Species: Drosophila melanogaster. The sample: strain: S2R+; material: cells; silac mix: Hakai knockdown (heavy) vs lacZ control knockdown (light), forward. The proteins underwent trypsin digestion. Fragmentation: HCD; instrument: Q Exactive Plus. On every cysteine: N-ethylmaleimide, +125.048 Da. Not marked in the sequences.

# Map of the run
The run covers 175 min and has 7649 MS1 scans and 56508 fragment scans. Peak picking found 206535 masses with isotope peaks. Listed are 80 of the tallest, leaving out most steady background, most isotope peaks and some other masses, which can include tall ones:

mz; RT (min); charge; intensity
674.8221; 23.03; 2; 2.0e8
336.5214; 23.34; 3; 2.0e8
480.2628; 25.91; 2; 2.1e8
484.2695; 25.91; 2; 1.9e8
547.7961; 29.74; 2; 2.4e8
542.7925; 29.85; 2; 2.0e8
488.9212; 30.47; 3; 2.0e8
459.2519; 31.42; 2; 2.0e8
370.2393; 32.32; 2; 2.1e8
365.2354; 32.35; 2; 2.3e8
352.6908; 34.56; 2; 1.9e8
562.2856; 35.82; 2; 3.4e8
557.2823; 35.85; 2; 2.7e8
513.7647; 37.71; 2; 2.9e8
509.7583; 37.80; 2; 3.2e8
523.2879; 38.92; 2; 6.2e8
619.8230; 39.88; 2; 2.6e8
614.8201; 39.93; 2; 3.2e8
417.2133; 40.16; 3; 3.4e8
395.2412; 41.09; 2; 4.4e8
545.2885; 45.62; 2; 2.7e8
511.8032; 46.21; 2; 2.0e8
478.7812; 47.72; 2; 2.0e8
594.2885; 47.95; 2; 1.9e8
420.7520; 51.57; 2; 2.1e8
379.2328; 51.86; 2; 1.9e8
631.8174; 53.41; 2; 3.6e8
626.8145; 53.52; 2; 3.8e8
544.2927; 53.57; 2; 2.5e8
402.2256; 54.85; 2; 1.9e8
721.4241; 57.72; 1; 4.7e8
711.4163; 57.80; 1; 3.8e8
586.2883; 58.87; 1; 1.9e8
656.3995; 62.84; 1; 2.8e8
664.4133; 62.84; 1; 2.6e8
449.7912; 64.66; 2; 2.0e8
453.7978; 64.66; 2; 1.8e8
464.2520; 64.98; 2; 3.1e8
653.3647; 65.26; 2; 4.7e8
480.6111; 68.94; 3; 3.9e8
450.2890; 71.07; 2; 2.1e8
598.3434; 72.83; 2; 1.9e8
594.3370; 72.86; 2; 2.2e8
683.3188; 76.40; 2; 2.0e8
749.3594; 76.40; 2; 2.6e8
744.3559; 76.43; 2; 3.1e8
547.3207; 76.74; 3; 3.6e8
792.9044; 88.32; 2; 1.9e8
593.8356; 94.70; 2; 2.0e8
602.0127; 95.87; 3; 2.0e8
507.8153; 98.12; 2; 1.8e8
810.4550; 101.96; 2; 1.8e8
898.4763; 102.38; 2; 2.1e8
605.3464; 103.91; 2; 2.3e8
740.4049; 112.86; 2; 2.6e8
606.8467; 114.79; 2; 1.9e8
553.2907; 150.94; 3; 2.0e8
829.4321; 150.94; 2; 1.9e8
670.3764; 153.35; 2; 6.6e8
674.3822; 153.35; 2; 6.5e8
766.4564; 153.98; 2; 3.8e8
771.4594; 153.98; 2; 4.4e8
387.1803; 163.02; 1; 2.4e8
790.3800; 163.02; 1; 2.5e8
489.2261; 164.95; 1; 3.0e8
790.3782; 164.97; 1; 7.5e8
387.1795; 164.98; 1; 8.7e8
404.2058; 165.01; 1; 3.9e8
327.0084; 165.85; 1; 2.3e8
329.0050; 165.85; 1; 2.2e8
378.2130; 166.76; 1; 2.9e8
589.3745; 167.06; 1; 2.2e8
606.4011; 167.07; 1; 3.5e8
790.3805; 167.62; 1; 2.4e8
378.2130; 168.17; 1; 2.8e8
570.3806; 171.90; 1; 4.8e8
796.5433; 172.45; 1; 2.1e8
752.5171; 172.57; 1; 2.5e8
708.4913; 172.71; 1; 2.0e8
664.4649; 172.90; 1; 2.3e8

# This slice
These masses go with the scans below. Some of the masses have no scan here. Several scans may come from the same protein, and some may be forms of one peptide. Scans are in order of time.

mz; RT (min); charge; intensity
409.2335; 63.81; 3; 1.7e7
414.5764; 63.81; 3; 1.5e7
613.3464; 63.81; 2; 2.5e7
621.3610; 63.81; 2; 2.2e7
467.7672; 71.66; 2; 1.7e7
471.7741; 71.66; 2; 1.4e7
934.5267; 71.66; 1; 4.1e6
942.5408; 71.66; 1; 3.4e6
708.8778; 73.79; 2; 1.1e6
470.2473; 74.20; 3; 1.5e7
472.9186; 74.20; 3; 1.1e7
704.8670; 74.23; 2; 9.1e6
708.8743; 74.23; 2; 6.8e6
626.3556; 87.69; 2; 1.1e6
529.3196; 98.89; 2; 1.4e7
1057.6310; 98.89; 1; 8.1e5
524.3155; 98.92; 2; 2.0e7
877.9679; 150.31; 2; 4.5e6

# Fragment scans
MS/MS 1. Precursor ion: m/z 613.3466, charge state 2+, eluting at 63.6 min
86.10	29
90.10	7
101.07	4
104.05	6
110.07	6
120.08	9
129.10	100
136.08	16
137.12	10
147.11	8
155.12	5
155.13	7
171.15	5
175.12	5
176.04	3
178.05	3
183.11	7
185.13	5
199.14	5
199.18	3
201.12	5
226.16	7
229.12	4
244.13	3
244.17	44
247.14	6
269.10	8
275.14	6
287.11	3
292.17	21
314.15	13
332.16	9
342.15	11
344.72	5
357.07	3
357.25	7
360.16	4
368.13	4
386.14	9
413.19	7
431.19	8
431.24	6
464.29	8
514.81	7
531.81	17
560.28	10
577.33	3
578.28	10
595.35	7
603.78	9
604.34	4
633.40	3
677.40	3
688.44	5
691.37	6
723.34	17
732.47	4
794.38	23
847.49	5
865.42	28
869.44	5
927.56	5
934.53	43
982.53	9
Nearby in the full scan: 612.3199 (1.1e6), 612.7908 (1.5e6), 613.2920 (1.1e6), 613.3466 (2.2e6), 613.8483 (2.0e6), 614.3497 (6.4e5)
Potential peptides: {"YKSDVYLLPK": "almost certain"}
Labelled peaks: {"129.10": "y1-H2O", "244.17": "y2", "934.53": "y8", "86.10": "immonium L/I", "292.17": "b2", "531.81": "y9++", "136.08": "immonium Y", "982.53": "b8", "147.11": "y1", "357.25": "y3", "226.16": "y2-H2O", "275.14": "b2-NH3", "847.49": "y7", "869.44": "b7", "604.34": "precursor-H2O++", "732.47": "y6", "633.40": "y5"}

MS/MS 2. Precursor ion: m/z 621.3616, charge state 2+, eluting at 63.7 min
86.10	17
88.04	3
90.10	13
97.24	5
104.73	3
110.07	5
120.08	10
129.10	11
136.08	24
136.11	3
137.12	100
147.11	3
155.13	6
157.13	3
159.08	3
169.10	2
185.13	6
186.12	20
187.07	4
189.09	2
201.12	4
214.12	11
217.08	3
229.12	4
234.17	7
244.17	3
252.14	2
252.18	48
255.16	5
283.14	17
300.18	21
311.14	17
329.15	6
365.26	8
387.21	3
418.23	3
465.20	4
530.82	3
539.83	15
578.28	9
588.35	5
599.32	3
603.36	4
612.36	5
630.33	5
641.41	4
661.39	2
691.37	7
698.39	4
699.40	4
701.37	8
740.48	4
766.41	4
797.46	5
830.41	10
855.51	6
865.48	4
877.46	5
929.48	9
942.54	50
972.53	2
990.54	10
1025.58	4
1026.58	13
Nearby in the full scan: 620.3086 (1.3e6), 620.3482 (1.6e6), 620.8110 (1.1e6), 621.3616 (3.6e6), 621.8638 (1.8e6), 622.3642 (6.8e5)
Potential peptides: {"YK[Label:13C(6)15N(2)]SDVYLLPK[Label:13C(6)15N(2)]": "almost certain"}
Labelled peaks: {"137.12": "y1-H2O", "942.54": "y8", "252.18": "y2", "136.08": "immonium Y", "300.18": "b2", "86.10": "immonium L/I", "539.83": "y9++", "990.54": "b8", "365.26": "y3", "234.17": "y2-H2O", "155.13": "y1", "855.51": "y7", "877.46": "b7", "612.36": "precursor-H2O++", "641.41": "y5", "740.48": "y6", "465.20": "int SDVY", "530.82": "y9-H2O++", "387.21": "b3", "88.04": "immonium D", "972.53": "b8-H2O"}

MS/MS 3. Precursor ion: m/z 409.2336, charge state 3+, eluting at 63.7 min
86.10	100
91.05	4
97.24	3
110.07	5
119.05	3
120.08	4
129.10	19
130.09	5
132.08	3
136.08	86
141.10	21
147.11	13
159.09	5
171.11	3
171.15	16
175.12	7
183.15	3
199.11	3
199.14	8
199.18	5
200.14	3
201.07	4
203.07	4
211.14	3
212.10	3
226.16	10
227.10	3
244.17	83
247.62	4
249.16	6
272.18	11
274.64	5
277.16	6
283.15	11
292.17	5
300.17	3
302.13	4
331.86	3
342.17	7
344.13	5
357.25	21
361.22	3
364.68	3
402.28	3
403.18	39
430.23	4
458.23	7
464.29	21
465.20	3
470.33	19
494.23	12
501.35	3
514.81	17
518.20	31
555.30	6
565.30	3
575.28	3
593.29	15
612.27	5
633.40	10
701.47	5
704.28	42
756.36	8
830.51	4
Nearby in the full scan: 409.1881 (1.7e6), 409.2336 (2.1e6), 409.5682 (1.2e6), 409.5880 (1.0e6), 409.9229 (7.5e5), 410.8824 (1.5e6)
Same neutral mass as scan 1, in a different charge state and at about the same time. Recurring here: scan 1's b2, y1, y2, y3 and y5.
Potential peptides: {"YKSDVYLLPK": "almost certain"}
Labelled peaks: {"86.10": "immonium L/I", "136.08": "immonium Y", "244.17": "y2", "357.25": "y3", "470.33": "y4", "129.10": "y1-H2O", "593.29": "b5", "147.11": "y1", "494.23": "b4", "633.40": "y5", "226.16": "y2-H2O", "756.36": "b6", "249.16": "int YL-CO", "277.16": "int YL", "292.17": "b2", "130.09": "y1-NH3", "247.62": "b4++", "203.07": "int SD", "302.13": "int SDV", "430.23": "int KSDV", "565.30": "a5", "211.14": "int LP", "183.15": "int LP-CO", "465.20": "int SDVY", "575.28": "b5-H2O"}
Apparently also in the isolation window: VVTPESLVVKR (3+), giving y1 175.12, b2 199.14, y3 402.28, y4 501.35, y6 701.47, y7 830.51

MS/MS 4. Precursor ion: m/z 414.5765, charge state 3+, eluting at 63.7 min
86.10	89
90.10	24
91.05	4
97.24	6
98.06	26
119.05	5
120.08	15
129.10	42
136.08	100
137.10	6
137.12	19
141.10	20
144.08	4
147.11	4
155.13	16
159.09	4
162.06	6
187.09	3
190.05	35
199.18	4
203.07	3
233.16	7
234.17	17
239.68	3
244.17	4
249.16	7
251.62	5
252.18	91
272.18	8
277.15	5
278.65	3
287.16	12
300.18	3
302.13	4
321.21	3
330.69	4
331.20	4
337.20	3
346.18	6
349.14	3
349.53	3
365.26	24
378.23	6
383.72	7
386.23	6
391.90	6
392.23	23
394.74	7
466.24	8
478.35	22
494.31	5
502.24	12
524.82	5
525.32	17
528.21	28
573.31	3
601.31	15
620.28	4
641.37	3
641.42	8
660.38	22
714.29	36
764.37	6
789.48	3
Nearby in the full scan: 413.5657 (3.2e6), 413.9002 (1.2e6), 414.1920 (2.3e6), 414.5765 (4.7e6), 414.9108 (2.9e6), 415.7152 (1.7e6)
The same neutral mass as scan 2, at another charge and at about the same time. The peaks in common include that scan's b2, y1, y2 and y3.
Potential peptides: {"YK[Label:13C(6)15N(2)]SDVYLLPK[Label:13C(6)15N(2)]": "almost certain"}
Labelled peaks: {"136.08": "immonium Y", "252.18": "y2", "86.10": "immonium L/I", "365.26": "y3", "478.35": "y4", "137.12": "y1-H2O", "234.17": "y2-H2O", "155.13": "y1", "601.31": "b5", "502.24": "b4", "249.16": "int YL-CO", "764.37": "b6", "251.62": "b4++", "277.15": "int YL", "302.13": "int SDV", "239.68": "y4++", "300.18": "b2", "573.31": "a5", "203.07": "int SD", "321.21": "y5++"}

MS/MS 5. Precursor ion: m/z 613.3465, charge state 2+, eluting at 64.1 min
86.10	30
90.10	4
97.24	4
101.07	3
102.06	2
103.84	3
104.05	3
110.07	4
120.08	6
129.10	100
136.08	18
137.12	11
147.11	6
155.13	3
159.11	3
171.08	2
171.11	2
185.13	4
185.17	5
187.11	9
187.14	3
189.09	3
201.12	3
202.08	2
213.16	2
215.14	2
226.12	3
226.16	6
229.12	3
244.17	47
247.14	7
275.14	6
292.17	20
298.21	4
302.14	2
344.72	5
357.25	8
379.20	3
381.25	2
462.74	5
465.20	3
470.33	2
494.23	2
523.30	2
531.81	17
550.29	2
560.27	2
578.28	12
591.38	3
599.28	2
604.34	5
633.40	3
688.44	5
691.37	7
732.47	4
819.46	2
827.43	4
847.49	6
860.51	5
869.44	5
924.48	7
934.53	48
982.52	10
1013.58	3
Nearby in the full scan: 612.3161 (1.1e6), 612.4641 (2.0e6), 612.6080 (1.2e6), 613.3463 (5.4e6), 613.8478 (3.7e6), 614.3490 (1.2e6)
Same precursor as scan 1 and at about the same time. Shared peaks include scan 1's y1, y2, y3, y5, y6, y7, y8 and y9++.
Potential peptides: {"YKSDVYLLPK": "almost certain"}
Labelled peaks: {"129.10": "y1-H2O", "934.53": "y8", "244.17": "y2", "86.10": "immonium L/I", "292.17": "b2", "136.08": "immonium Y", "531.81": "y9++", "982.52": "b8", "357.25": "y3", "147.11": "y1", "275.14": "b2-NH3", "226.16": "y2-H2O", "847.49": "y7", "604.34": "precursor-H2O++", "869.44": "b7", "732.47": "y6", "633.40": "y5", "379.20": "b3", "465.20": "int SDVY", "470.33": "y4", "523.30": "y9-NH3++", "302.14": "int SDV", "494.23": "b4"}

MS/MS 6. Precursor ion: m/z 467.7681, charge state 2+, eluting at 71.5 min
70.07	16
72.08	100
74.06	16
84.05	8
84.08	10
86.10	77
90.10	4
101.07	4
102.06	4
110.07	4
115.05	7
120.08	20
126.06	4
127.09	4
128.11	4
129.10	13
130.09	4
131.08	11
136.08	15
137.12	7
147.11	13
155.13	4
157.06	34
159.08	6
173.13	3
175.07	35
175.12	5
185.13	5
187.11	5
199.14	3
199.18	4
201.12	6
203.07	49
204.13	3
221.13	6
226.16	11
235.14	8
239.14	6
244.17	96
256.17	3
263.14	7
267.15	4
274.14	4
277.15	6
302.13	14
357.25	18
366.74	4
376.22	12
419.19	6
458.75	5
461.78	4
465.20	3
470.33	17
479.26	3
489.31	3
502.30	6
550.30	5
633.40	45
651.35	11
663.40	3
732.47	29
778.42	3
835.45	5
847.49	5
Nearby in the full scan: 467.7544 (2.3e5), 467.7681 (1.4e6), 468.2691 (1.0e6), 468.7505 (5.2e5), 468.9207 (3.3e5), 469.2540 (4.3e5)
Against scan 5, the neutral mass is about 291.16 Da lighter. The peaks in common include that scan's y1, y2, y3, y4, y5, y6 and y7. Moved by the same mass: scan 5's b4 to 203.07 (b2 here).
Potential peptides: {"SDVYLLPK": "almost certain"}
Labelled peaks: {"72.08": "immonium V", "244.17": "y2", "86.10": "immonium L/I", "203.07": "b2", "633.40": "y5", "175.07": "a2", "732.47": "y6", "357.25": "y3", "470.33": "y4", "70.07": "immonium P", "136.08": "immonium Y", "302.13": "b3", "129.10": "y1-H2O", "147.11": "y1", "376.22": "int VYL", "226.16": "y2-H2O", "84.08": "immonium K-NH3", "235.14": "int VY-CO", "263.14": "int VY", "277.15": "int YL", "847.49": "y7", "130.09": "y1-NH3", "274.14": "a3", "366.74": "y6++", "489.31": "int VYLL", "465.20": "b4"}

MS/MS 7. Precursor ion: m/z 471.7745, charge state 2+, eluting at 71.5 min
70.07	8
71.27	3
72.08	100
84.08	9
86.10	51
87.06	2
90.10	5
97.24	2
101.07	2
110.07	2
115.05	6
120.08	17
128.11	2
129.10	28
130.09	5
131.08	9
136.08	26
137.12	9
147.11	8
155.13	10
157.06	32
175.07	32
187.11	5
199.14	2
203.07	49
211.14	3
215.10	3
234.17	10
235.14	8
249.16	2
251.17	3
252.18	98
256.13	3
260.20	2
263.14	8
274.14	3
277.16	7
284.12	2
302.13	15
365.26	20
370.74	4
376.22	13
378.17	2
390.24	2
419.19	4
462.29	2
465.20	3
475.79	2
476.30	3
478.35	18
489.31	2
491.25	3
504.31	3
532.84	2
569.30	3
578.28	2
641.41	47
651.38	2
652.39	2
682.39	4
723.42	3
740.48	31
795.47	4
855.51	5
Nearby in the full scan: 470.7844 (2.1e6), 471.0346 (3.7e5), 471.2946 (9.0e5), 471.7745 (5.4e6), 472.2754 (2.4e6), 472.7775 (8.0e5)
Against scan 6, the neutral mass is about 8.01 Da heavier. The peaks in common include that scan's b2, b3 and b4. Shifted by that mass: scan 6's y1 to 155.13, y2 to 252.18, y3 to 365.26, y4 to 478.35, y5 to 641.41.
Potential peptides: {"SDVYLLPK[Label:13C(6)15N(2)]": "almost certain"}
Labelled peaks: {"72.08": "immonium V", "252.18": "y2", "86.10": "immonium L/I", "203.07": "b2", "641.41": "y5", "175.07": "a2", "740.48": "y6", "136.08": "immonium Y", "365.26": "y3", "478.35": "y4", "302.13": "b3", "376.22": "int VYL", "234.17": "y2-H2O", "155.13": "y1", "137.12": "y1-H2O", "263.14": "int VY", "70.07": "immonium P", "235.14": "int VY-CO", "277.16": "int YL", "187.11": "int DV-CO", "855.51": "y7", "370.74": "y6++", "465.20": "b4", "274.14": "a3", "491.25": "int DVYL", "211.14": "int LP", "215.10": "int DV", "378.17": "int DVY", "249.16": "int YL-CO", "284.12": "b3-H2O", "489.31": "int VYLL", "578.28": "b5", "390.24": "int YLL"}

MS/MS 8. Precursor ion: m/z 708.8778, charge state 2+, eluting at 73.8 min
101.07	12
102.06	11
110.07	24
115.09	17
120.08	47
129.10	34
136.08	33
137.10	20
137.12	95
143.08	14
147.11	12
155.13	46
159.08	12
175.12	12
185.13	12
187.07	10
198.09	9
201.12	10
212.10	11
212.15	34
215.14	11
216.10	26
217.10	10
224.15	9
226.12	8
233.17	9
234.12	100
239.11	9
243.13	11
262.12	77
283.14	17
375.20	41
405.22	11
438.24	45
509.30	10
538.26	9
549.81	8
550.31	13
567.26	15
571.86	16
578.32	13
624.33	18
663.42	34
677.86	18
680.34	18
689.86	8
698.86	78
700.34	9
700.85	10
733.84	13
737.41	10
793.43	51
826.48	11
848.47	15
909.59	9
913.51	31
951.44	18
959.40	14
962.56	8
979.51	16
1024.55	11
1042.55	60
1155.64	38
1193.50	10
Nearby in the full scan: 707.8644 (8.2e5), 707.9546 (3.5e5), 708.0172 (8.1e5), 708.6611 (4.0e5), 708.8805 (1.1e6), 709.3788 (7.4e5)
Potential peptides: {"SQVDHIIWPEGK[Label:13C(6)15N(2)]": "highly likely"}
Labelled peaks: {"137.12": "y1-H2O", "793.43": "b7", "155.13": "y1", "438.24": "y4", "212.15": "y2", "216.10": "b2", "110.07": "immonium H", "680.34": "b6", "624.33": "y5", "979.51": "b8", "567.26": "b5", "550.31": "int HIIW", "101.07": "immonium Q", "102.06": "immonium E", "737.41": "y6", "198.09": "b2-H2O"}

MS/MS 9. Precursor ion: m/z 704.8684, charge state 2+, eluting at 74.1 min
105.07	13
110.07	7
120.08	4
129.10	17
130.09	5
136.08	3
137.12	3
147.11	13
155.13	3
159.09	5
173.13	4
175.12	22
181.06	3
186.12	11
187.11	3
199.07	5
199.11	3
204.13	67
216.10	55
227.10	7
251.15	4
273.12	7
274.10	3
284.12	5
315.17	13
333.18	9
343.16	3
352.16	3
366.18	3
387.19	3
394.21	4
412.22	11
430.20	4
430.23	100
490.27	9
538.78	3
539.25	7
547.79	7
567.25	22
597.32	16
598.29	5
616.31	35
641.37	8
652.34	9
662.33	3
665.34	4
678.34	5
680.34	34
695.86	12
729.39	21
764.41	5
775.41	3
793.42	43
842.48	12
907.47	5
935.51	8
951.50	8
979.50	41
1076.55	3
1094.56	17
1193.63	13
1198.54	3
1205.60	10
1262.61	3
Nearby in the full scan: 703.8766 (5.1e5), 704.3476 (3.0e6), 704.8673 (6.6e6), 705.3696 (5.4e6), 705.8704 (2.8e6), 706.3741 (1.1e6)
Against scan 8, this peptide measures about 8.02 Da lighter. The peaks in common include scan 8's b2, b5, b6, b7 and b8. Shifted by that mass: scan 8's y1 to 147.11, y2 to 204.13, y4 to 430.23, y5 to 616.31, y6 to 729.39.
Potential peptides: {"SQVDHIIWPEGK": "almost certain"}
Labelled peaks: {"430.23": "y4", "204.13": "y2", "216.10": "b2", "793.42": "b7", "979.50": "b8", "616.31": "y5", "680.34": "b6", "567.25": "b5", "729.39": "y6", "129.10": "y1-H2O", "1094.56": "y9", "597.32": "y10++", "147.11": "y1", "315.17": "b3", "1193.63": "y10", "842.48": "y7", "695.86": "precursor-H2O++", "412.22": "y4-H2O", "186.12": "y2-H2O", "1205.60": "b10", "490.27": "y8++", "333.18": "y3", "652.34": "y11-H2O++", "951.50": "a8", "539.25": "a5", "110.07": "immonium H", "547.79": "y9++", "227.10": "int PE", "284.12": "int PEG", "598.29": "y5-H2O", "159.09": "immonium W", "199.07": "b2-NH3", "130.09": "y1-NH3", "430.20": "b4", "251.15": "int HI", "187.11": "y2-NH3", "352.16": "int VDH", "199.11": "int PE-CO", "366.18": "int DHI", "662.33": "b6-H2O", "538.78": "b9++", "343.16": "int QVD", "1262.61": "b11", "775.41": "b7-H2O", "1076.55": "b9"}

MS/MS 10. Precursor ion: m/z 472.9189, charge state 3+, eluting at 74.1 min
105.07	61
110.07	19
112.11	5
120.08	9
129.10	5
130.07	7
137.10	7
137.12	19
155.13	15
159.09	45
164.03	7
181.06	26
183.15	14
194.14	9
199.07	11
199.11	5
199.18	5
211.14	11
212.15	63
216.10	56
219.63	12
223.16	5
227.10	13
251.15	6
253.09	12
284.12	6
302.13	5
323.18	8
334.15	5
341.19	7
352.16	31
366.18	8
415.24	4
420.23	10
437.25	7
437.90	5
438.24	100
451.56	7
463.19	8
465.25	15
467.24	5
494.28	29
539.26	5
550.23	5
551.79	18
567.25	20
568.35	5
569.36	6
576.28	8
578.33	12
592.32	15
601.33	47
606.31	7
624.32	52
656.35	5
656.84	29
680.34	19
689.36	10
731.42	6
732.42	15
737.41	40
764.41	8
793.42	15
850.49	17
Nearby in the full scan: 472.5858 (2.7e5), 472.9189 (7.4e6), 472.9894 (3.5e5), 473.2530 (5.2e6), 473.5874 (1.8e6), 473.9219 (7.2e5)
The same neutral mass as scan 8, in a different charge state and at about the same time. Shared peaks include that scan's b5, b6, b7, y1, y2, y4, y5 and y6.
Potential peptides: {"SQVDHIIWPEGK[Label:13C(6)15N(2)]": "almost certain"}
Labelled peaks: {"438.24": "y4", "212.15": "y2", "216.10": "b2", "624.32": "y5", "601.33": "y10++", "159.09": "immonium W", "737.41": "y6", "352.16": "int VDH", "656.84": "y11-NH3++", "494.28": "y8++", "567.25": "b5", "680.34": "b6", "110.07": "immonium H", "137.12": "y1-H2O", "551.79": "y9++", "850.49": "y7", "155.13": "y1", "592.32": "y10-H2O++", "465.25": "int VDHI", "793.42": "b7", "227.10": "int PE", "253.09": "int DH", "219.63": "y4++", "199.07": "b2-NH3", "420.23": "y4-H2O", "194.14": "y2-H2O", "323.18": "y3-H2O", "366.18": "int DHI", "341.19": "y3", "606.31": "y5-H2O", "251.15": "int HI", "284.12": "int PEG", "223.16": "int HI-CO", "656.35": "y11-H2O++", "539.26": "a5", "550.23": "b5-NH3", "467.24": "precursor-NH3+++", "199.11": "int PE-CO"}

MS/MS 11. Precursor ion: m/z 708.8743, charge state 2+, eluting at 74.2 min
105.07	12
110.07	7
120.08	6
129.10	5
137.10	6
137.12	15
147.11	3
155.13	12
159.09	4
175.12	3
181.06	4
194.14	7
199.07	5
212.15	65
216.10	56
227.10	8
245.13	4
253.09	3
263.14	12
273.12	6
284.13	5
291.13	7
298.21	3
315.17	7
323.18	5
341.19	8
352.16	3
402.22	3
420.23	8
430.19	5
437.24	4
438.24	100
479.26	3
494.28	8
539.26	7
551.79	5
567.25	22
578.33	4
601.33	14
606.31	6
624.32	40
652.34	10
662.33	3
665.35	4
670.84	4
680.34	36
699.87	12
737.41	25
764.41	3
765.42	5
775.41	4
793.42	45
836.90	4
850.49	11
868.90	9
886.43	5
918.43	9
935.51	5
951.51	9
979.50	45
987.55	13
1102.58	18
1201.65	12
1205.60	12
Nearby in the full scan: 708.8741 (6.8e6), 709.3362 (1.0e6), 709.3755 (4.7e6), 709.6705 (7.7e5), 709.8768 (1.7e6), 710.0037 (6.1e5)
Same neutral mass as scan 10, at another charge and at about the same time. Recurring here: scan 10's y3, y4, y5, y6, y7, y8++, y9++ and y10++.
Potential peptides: {"SQVDHIIWPEGK[Label:13C(6)15N(2)]": "almost certain"}
Labelled peaks: {"438.24": "y4", "212.15": "y2", "216.10": "b2", "979.50": "b8", "793.42": "b7", "624.32": "y5", "680.34": "b6", "737.41": "y6", "567.25": "b5", "1102.58": "y9", "137.12": "y1-H2O", "601.33": "y10++", "987.55": "y8", "1201.65": "y10", "699.87": "precursor-H2O++", "155.13": "y1", "1205.60": "b10", "850.49": "y7", "652.34": "a6", "951.51": "a8", "420.23": "y4-H2O", "227.10": "int PE", "341.19": "y3", "494.28": "y8++", "110.07": "immonium H", "539.26": "a5", "194.14": "y2-H2O", "315.17": "b3", "606.31": "y5-H2O", "323.18": "y3-H2O", "284.13": "int PEG", "551.79": "y9++", "765.42": "a7", "199.07": "b2-NH3", "430.19": "b4", "159.09": "immonium W", "775.41": "b7-H2O", "665.35": "y11++", "479.26": "int DHII", "662.33": "b6-H2O", "352.16": "int VDH", "253.09": "int DH"}

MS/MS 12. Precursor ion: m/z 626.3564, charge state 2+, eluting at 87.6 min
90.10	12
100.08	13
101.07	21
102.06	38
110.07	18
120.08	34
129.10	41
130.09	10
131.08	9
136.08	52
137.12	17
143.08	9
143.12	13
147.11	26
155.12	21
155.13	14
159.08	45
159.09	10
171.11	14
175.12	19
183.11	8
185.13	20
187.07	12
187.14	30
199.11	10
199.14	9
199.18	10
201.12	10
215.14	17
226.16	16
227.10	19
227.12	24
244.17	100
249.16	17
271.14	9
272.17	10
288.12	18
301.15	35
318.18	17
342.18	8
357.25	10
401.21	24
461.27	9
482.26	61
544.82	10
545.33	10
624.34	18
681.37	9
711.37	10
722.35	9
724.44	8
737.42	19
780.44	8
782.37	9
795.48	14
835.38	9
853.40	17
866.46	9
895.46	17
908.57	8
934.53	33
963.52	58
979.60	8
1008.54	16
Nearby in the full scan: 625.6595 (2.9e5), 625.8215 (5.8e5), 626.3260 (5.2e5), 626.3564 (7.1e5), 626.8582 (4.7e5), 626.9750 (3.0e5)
Relative to scan 3, the neutral mass is about 26.02 Da heavier. Shared peaks include that scan's y1, y2 and y3. Shifted by that mass: that scan's b2 to 318.18, b6 to 782.37.
Potential peptides: {"[Delta:H(2)C(2)]-YKSDVYLLPK": "more likely than not"}
Labelled peaks: {"244.17": "y2", "136.08": "immonium Y", "129.10": "y1-H2O", "301.15": "b2-NH3", "934.53": "y8", "147.11": "y1", "895.46": "b7", "318.18": "b2", "226.16": "y2-H2O", "1008.54": "b8", "130.09": "y1-NH3", "357.25": "y3", "782.37": "b6"}

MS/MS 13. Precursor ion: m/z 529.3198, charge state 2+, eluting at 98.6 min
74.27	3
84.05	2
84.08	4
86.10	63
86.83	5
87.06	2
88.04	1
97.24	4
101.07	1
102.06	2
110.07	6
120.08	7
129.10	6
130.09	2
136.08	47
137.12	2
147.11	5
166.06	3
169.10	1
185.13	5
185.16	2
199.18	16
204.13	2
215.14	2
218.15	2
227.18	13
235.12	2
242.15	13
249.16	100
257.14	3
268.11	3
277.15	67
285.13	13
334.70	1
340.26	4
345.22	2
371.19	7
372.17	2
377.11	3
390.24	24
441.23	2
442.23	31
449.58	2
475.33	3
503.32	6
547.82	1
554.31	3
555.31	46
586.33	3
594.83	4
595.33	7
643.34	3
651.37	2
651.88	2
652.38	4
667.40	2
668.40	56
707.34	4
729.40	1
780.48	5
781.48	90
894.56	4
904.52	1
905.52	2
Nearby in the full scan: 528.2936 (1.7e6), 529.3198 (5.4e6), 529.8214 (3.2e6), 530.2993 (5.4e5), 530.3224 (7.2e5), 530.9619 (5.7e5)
Potential peptides: {"YIILLAEGR[Label:13C(6)15N(4)]": "almost certain"}
Labelled peaks: {"249.16": "a2", "781.48": "y7", "277.15": "b2", "86.10": "immonium L/I", "668.40": "y6", "136.08": "immonium Y", "555.31": "y5", "442.23": "y4", "390.24": "b3", "199.18": "int II-CO", "242.15": "y2", "227.18": "int II", "371.19": "y3", "503.32": "b4", "185.13": "y1", "340.26": "int IIL", "894.56": "y8", "475.33": "a4", "102.06": "immonium E", "84.05": "immonium E-H2O", "651.37": "y6-NH3", "334.70": "y6++"}

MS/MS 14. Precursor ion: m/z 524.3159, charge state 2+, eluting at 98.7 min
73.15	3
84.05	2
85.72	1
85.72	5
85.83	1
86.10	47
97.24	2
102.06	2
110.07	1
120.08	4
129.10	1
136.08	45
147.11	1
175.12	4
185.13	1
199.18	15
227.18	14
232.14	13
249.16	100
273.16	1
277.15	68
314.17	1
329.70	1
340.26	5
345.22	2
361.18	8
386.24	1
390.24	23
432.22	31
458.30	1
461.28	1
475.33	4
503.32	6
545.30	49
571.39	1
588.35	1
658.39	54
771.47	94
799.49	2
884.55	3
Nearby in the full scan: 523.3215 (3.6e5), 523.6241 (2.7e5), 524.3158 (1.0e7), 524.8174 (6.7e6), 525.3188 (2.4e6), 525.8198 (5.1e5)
Against scan 13, this peptide measures about 10.01 Da lighter. The peaks in common include scan 13's b2, b3 and b4. Moved by the same mass: that scan's y1 to 175.12, y2 to 232.14, y3 to 361.18, y4 to 432.22, y5 to 545.30.
Potential peptides: {"YIILLAEGR": "almost certain"}
Labelled peaks: {"249.16": "a2", "771.47": "y7", "277.15": "b2", "658.39": "y6", "545.30": "y5", "86.10": "immonium L/I", "136.08": "immonium Y", "432.22": "y4", "390.24": "b3", "199.18": "int II-CO", "227.18": "int II", "232.14": "y2", "361.18": "y3", "503.32": "b4", "340.26": "int IIL", "175.12": "y1", "475.33": "a4", "884.55": "y8", "84.05": "immonium E-H2O", "102.06": "immonium E", "273.16": "y5++", "386.24": "y7++", "329.70": "y6++", "185.13": "int LA", "314.17": "int LAE"}

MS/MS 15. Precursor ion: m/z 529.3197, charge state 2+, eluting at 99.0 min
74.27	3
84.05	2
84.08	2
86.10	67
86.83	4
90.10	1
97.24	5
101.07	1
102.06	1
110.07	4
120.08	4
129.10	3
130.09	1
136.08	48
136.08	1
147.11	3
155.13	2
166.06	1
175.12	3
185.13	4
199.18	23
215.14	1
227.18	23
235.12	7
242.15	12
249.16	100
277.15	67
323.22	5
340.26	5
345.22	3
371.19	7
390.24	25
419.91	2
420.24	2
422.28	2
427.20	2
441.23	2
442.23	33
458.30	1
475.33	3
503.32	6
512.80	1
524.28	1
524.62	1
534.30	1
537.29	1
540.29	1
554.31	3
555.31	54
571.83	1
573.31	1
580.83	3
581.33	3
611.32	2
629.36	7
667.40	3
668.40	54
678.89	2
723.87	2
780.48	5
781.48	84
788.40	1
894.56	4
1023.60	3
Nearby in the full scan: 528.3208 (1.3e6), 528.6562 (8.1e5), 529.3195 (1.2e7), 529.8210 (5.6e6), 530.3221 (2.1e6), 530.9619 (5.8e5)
The same precursor as scan 13 and at about the same time. The peaks in common include that scan's y1, y2, y3, y4, y5, y6, y7 and y8.
Potential peptides: {"YIILLAEGR[Label:13C(6)15N(4)]": "almost certain"}
Labelled peaks: {"249.16": "a2", "781.48": "y7", "86.10": "immonium L/I", "277.15": "b2", "555.31": "y5", "668.40": "y6", "136.08": "immonium Y", "442.23": "y4", "390.24": "b3", "199.18": "int II-CO", "227.18": "int II", "242.15": "y2", "371.19": "y3", "503.32": "b4", "340.26": "int IIL", "185.13": "y1", "894.56": "y8", "475.33": "a4", "84.05": "immonium E-H2O", "102.06": "immonium E"}

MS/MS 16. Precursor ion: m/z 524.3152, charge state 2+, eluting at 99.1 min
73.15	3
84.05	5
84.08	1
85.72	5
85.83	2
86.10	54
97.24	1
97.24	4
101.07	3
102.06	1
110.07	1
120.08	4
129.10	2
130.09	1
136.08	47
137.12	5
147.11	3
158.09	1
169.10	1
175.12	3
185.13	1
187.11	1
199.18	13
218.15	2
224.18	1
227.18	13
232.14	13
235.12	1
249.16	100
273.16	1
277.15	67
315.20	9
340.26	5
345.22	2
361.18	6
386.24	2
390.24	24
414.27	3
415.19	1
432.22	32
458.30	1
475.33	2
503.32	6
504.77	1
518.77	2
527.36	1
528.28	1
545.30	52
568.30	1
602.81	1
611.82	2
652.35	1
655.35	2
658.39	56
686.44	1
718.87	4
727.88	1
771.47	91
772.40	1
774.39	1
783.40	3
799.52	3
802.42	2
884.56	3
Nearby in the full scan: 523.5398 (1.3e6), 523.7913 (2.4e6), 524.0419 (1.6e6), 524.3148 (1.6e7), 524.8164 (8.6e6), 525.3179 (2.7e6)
The same precursor as scan 14 and at about the same time. Recurring here: that scan's y3, y4, y5, y5++, y6, y7, y7++ and y8.
Potential peptides: {"YIILLAEGR": "almost certain"}
Labelled peaks: {"249.16": "a2", "771.47": "y7", "277.15": "b2", "658.39": "y6", "86.10": "immonium L/I", "545.30": "y5", "136.08": "immonium Y", "432.22": "y4", "390.24": "b3", "199.18": "int II-CO", "227.18": "int II", "232.14": "y2", "361.18": "y3", "503.32": "b4", "340.26": "int IIL", "84.05": "immonium E-H2O", "884.56": "y8", "175.12": "y1", "475.33": "a4", "386.24": "y7++", "415.19": "y4-NH3", "185.13": "int LA", "102.06": "immonium E", "528.28": "y5-NH3", "273.16": "y5++", "158.09": "y1-NH3"}

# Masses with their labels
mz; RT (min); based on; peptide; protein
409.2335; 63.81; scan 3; YKSDVYLLPK; AhcyL1 (or a close relative)
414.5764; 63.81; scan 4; YK[Label:13C(6)15N(2)]SDVYLLPK[Label:13C(6)15N(2)]; AhcyL1 (or a close relative)
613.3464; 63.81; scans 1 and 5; YKSDVYLLPK; AhcyL1 (or a close relative)
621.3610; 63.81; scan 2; YK[Label:13C(6)15N(2)]SDVYLLPK[Label:13C(6)15N(2)]; AhcyL1 (or a close relative)
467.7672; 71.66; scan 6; SDVYLLPK; AhcyL1 (or a close relative)
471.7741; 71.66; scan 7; SDVYLLPK[Label:13C(6)15N(2)]; AhcyL1 (or a close relative)
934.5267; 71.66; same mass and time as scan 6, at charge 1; SDVYLLPK; AhcyL1 (or a close relative)
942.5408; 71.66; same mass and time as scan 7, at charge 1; SDVYLLPK[Label:13C(6)15N(2)]; AhcyL1 (or a close relative)
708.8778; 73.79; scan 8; SQVDHIIWPEGK[Label:13C(6)15N(2)]; AhcyL1
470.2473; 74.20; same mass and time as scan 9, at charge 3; SQVDHIIWPEGK; AhcyL1
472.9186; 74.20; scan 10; SQVDHIIWPEGK[Label:13C(6)15N(2)]; AhcyL1
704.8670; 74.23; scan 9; SQVDHIIWPEGK; AhcyL1
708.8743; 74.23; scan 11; SQVDHIIWPEGK[Label:13C(6)15N(2)]; AhcyL1
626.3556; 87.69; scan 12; [Delta:H(2)C(2)]-YKSDVYLLPK (uncertain); AhcyL1 (or a close relative), if the peptide is right
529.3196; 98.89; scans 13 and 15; YIILLAEGR[Label:13C(6)15N(4)]; AhcyL1
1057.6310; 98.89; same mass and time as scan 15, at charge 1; YIILLAEGR[Label:13C(6)15N(4)]; AhcyL1
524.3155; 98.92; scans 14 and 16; YIILLAEGR; AhcyL1
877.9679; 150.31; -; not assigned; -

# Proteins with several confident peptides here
- Scans 1, 2, 3, 4, 5, 6, 7, 8, 9, 10, 11, 13, 14, 15 and 16: 4 peptides of Adenosylhomocysteinase-like 1 (AhcyL1, Q9VZX9). These scans cover residues 412-432 and 468-477 of its 521 residues. 2 of the peptides could also come from a close relative. Scan 12 may belong here too.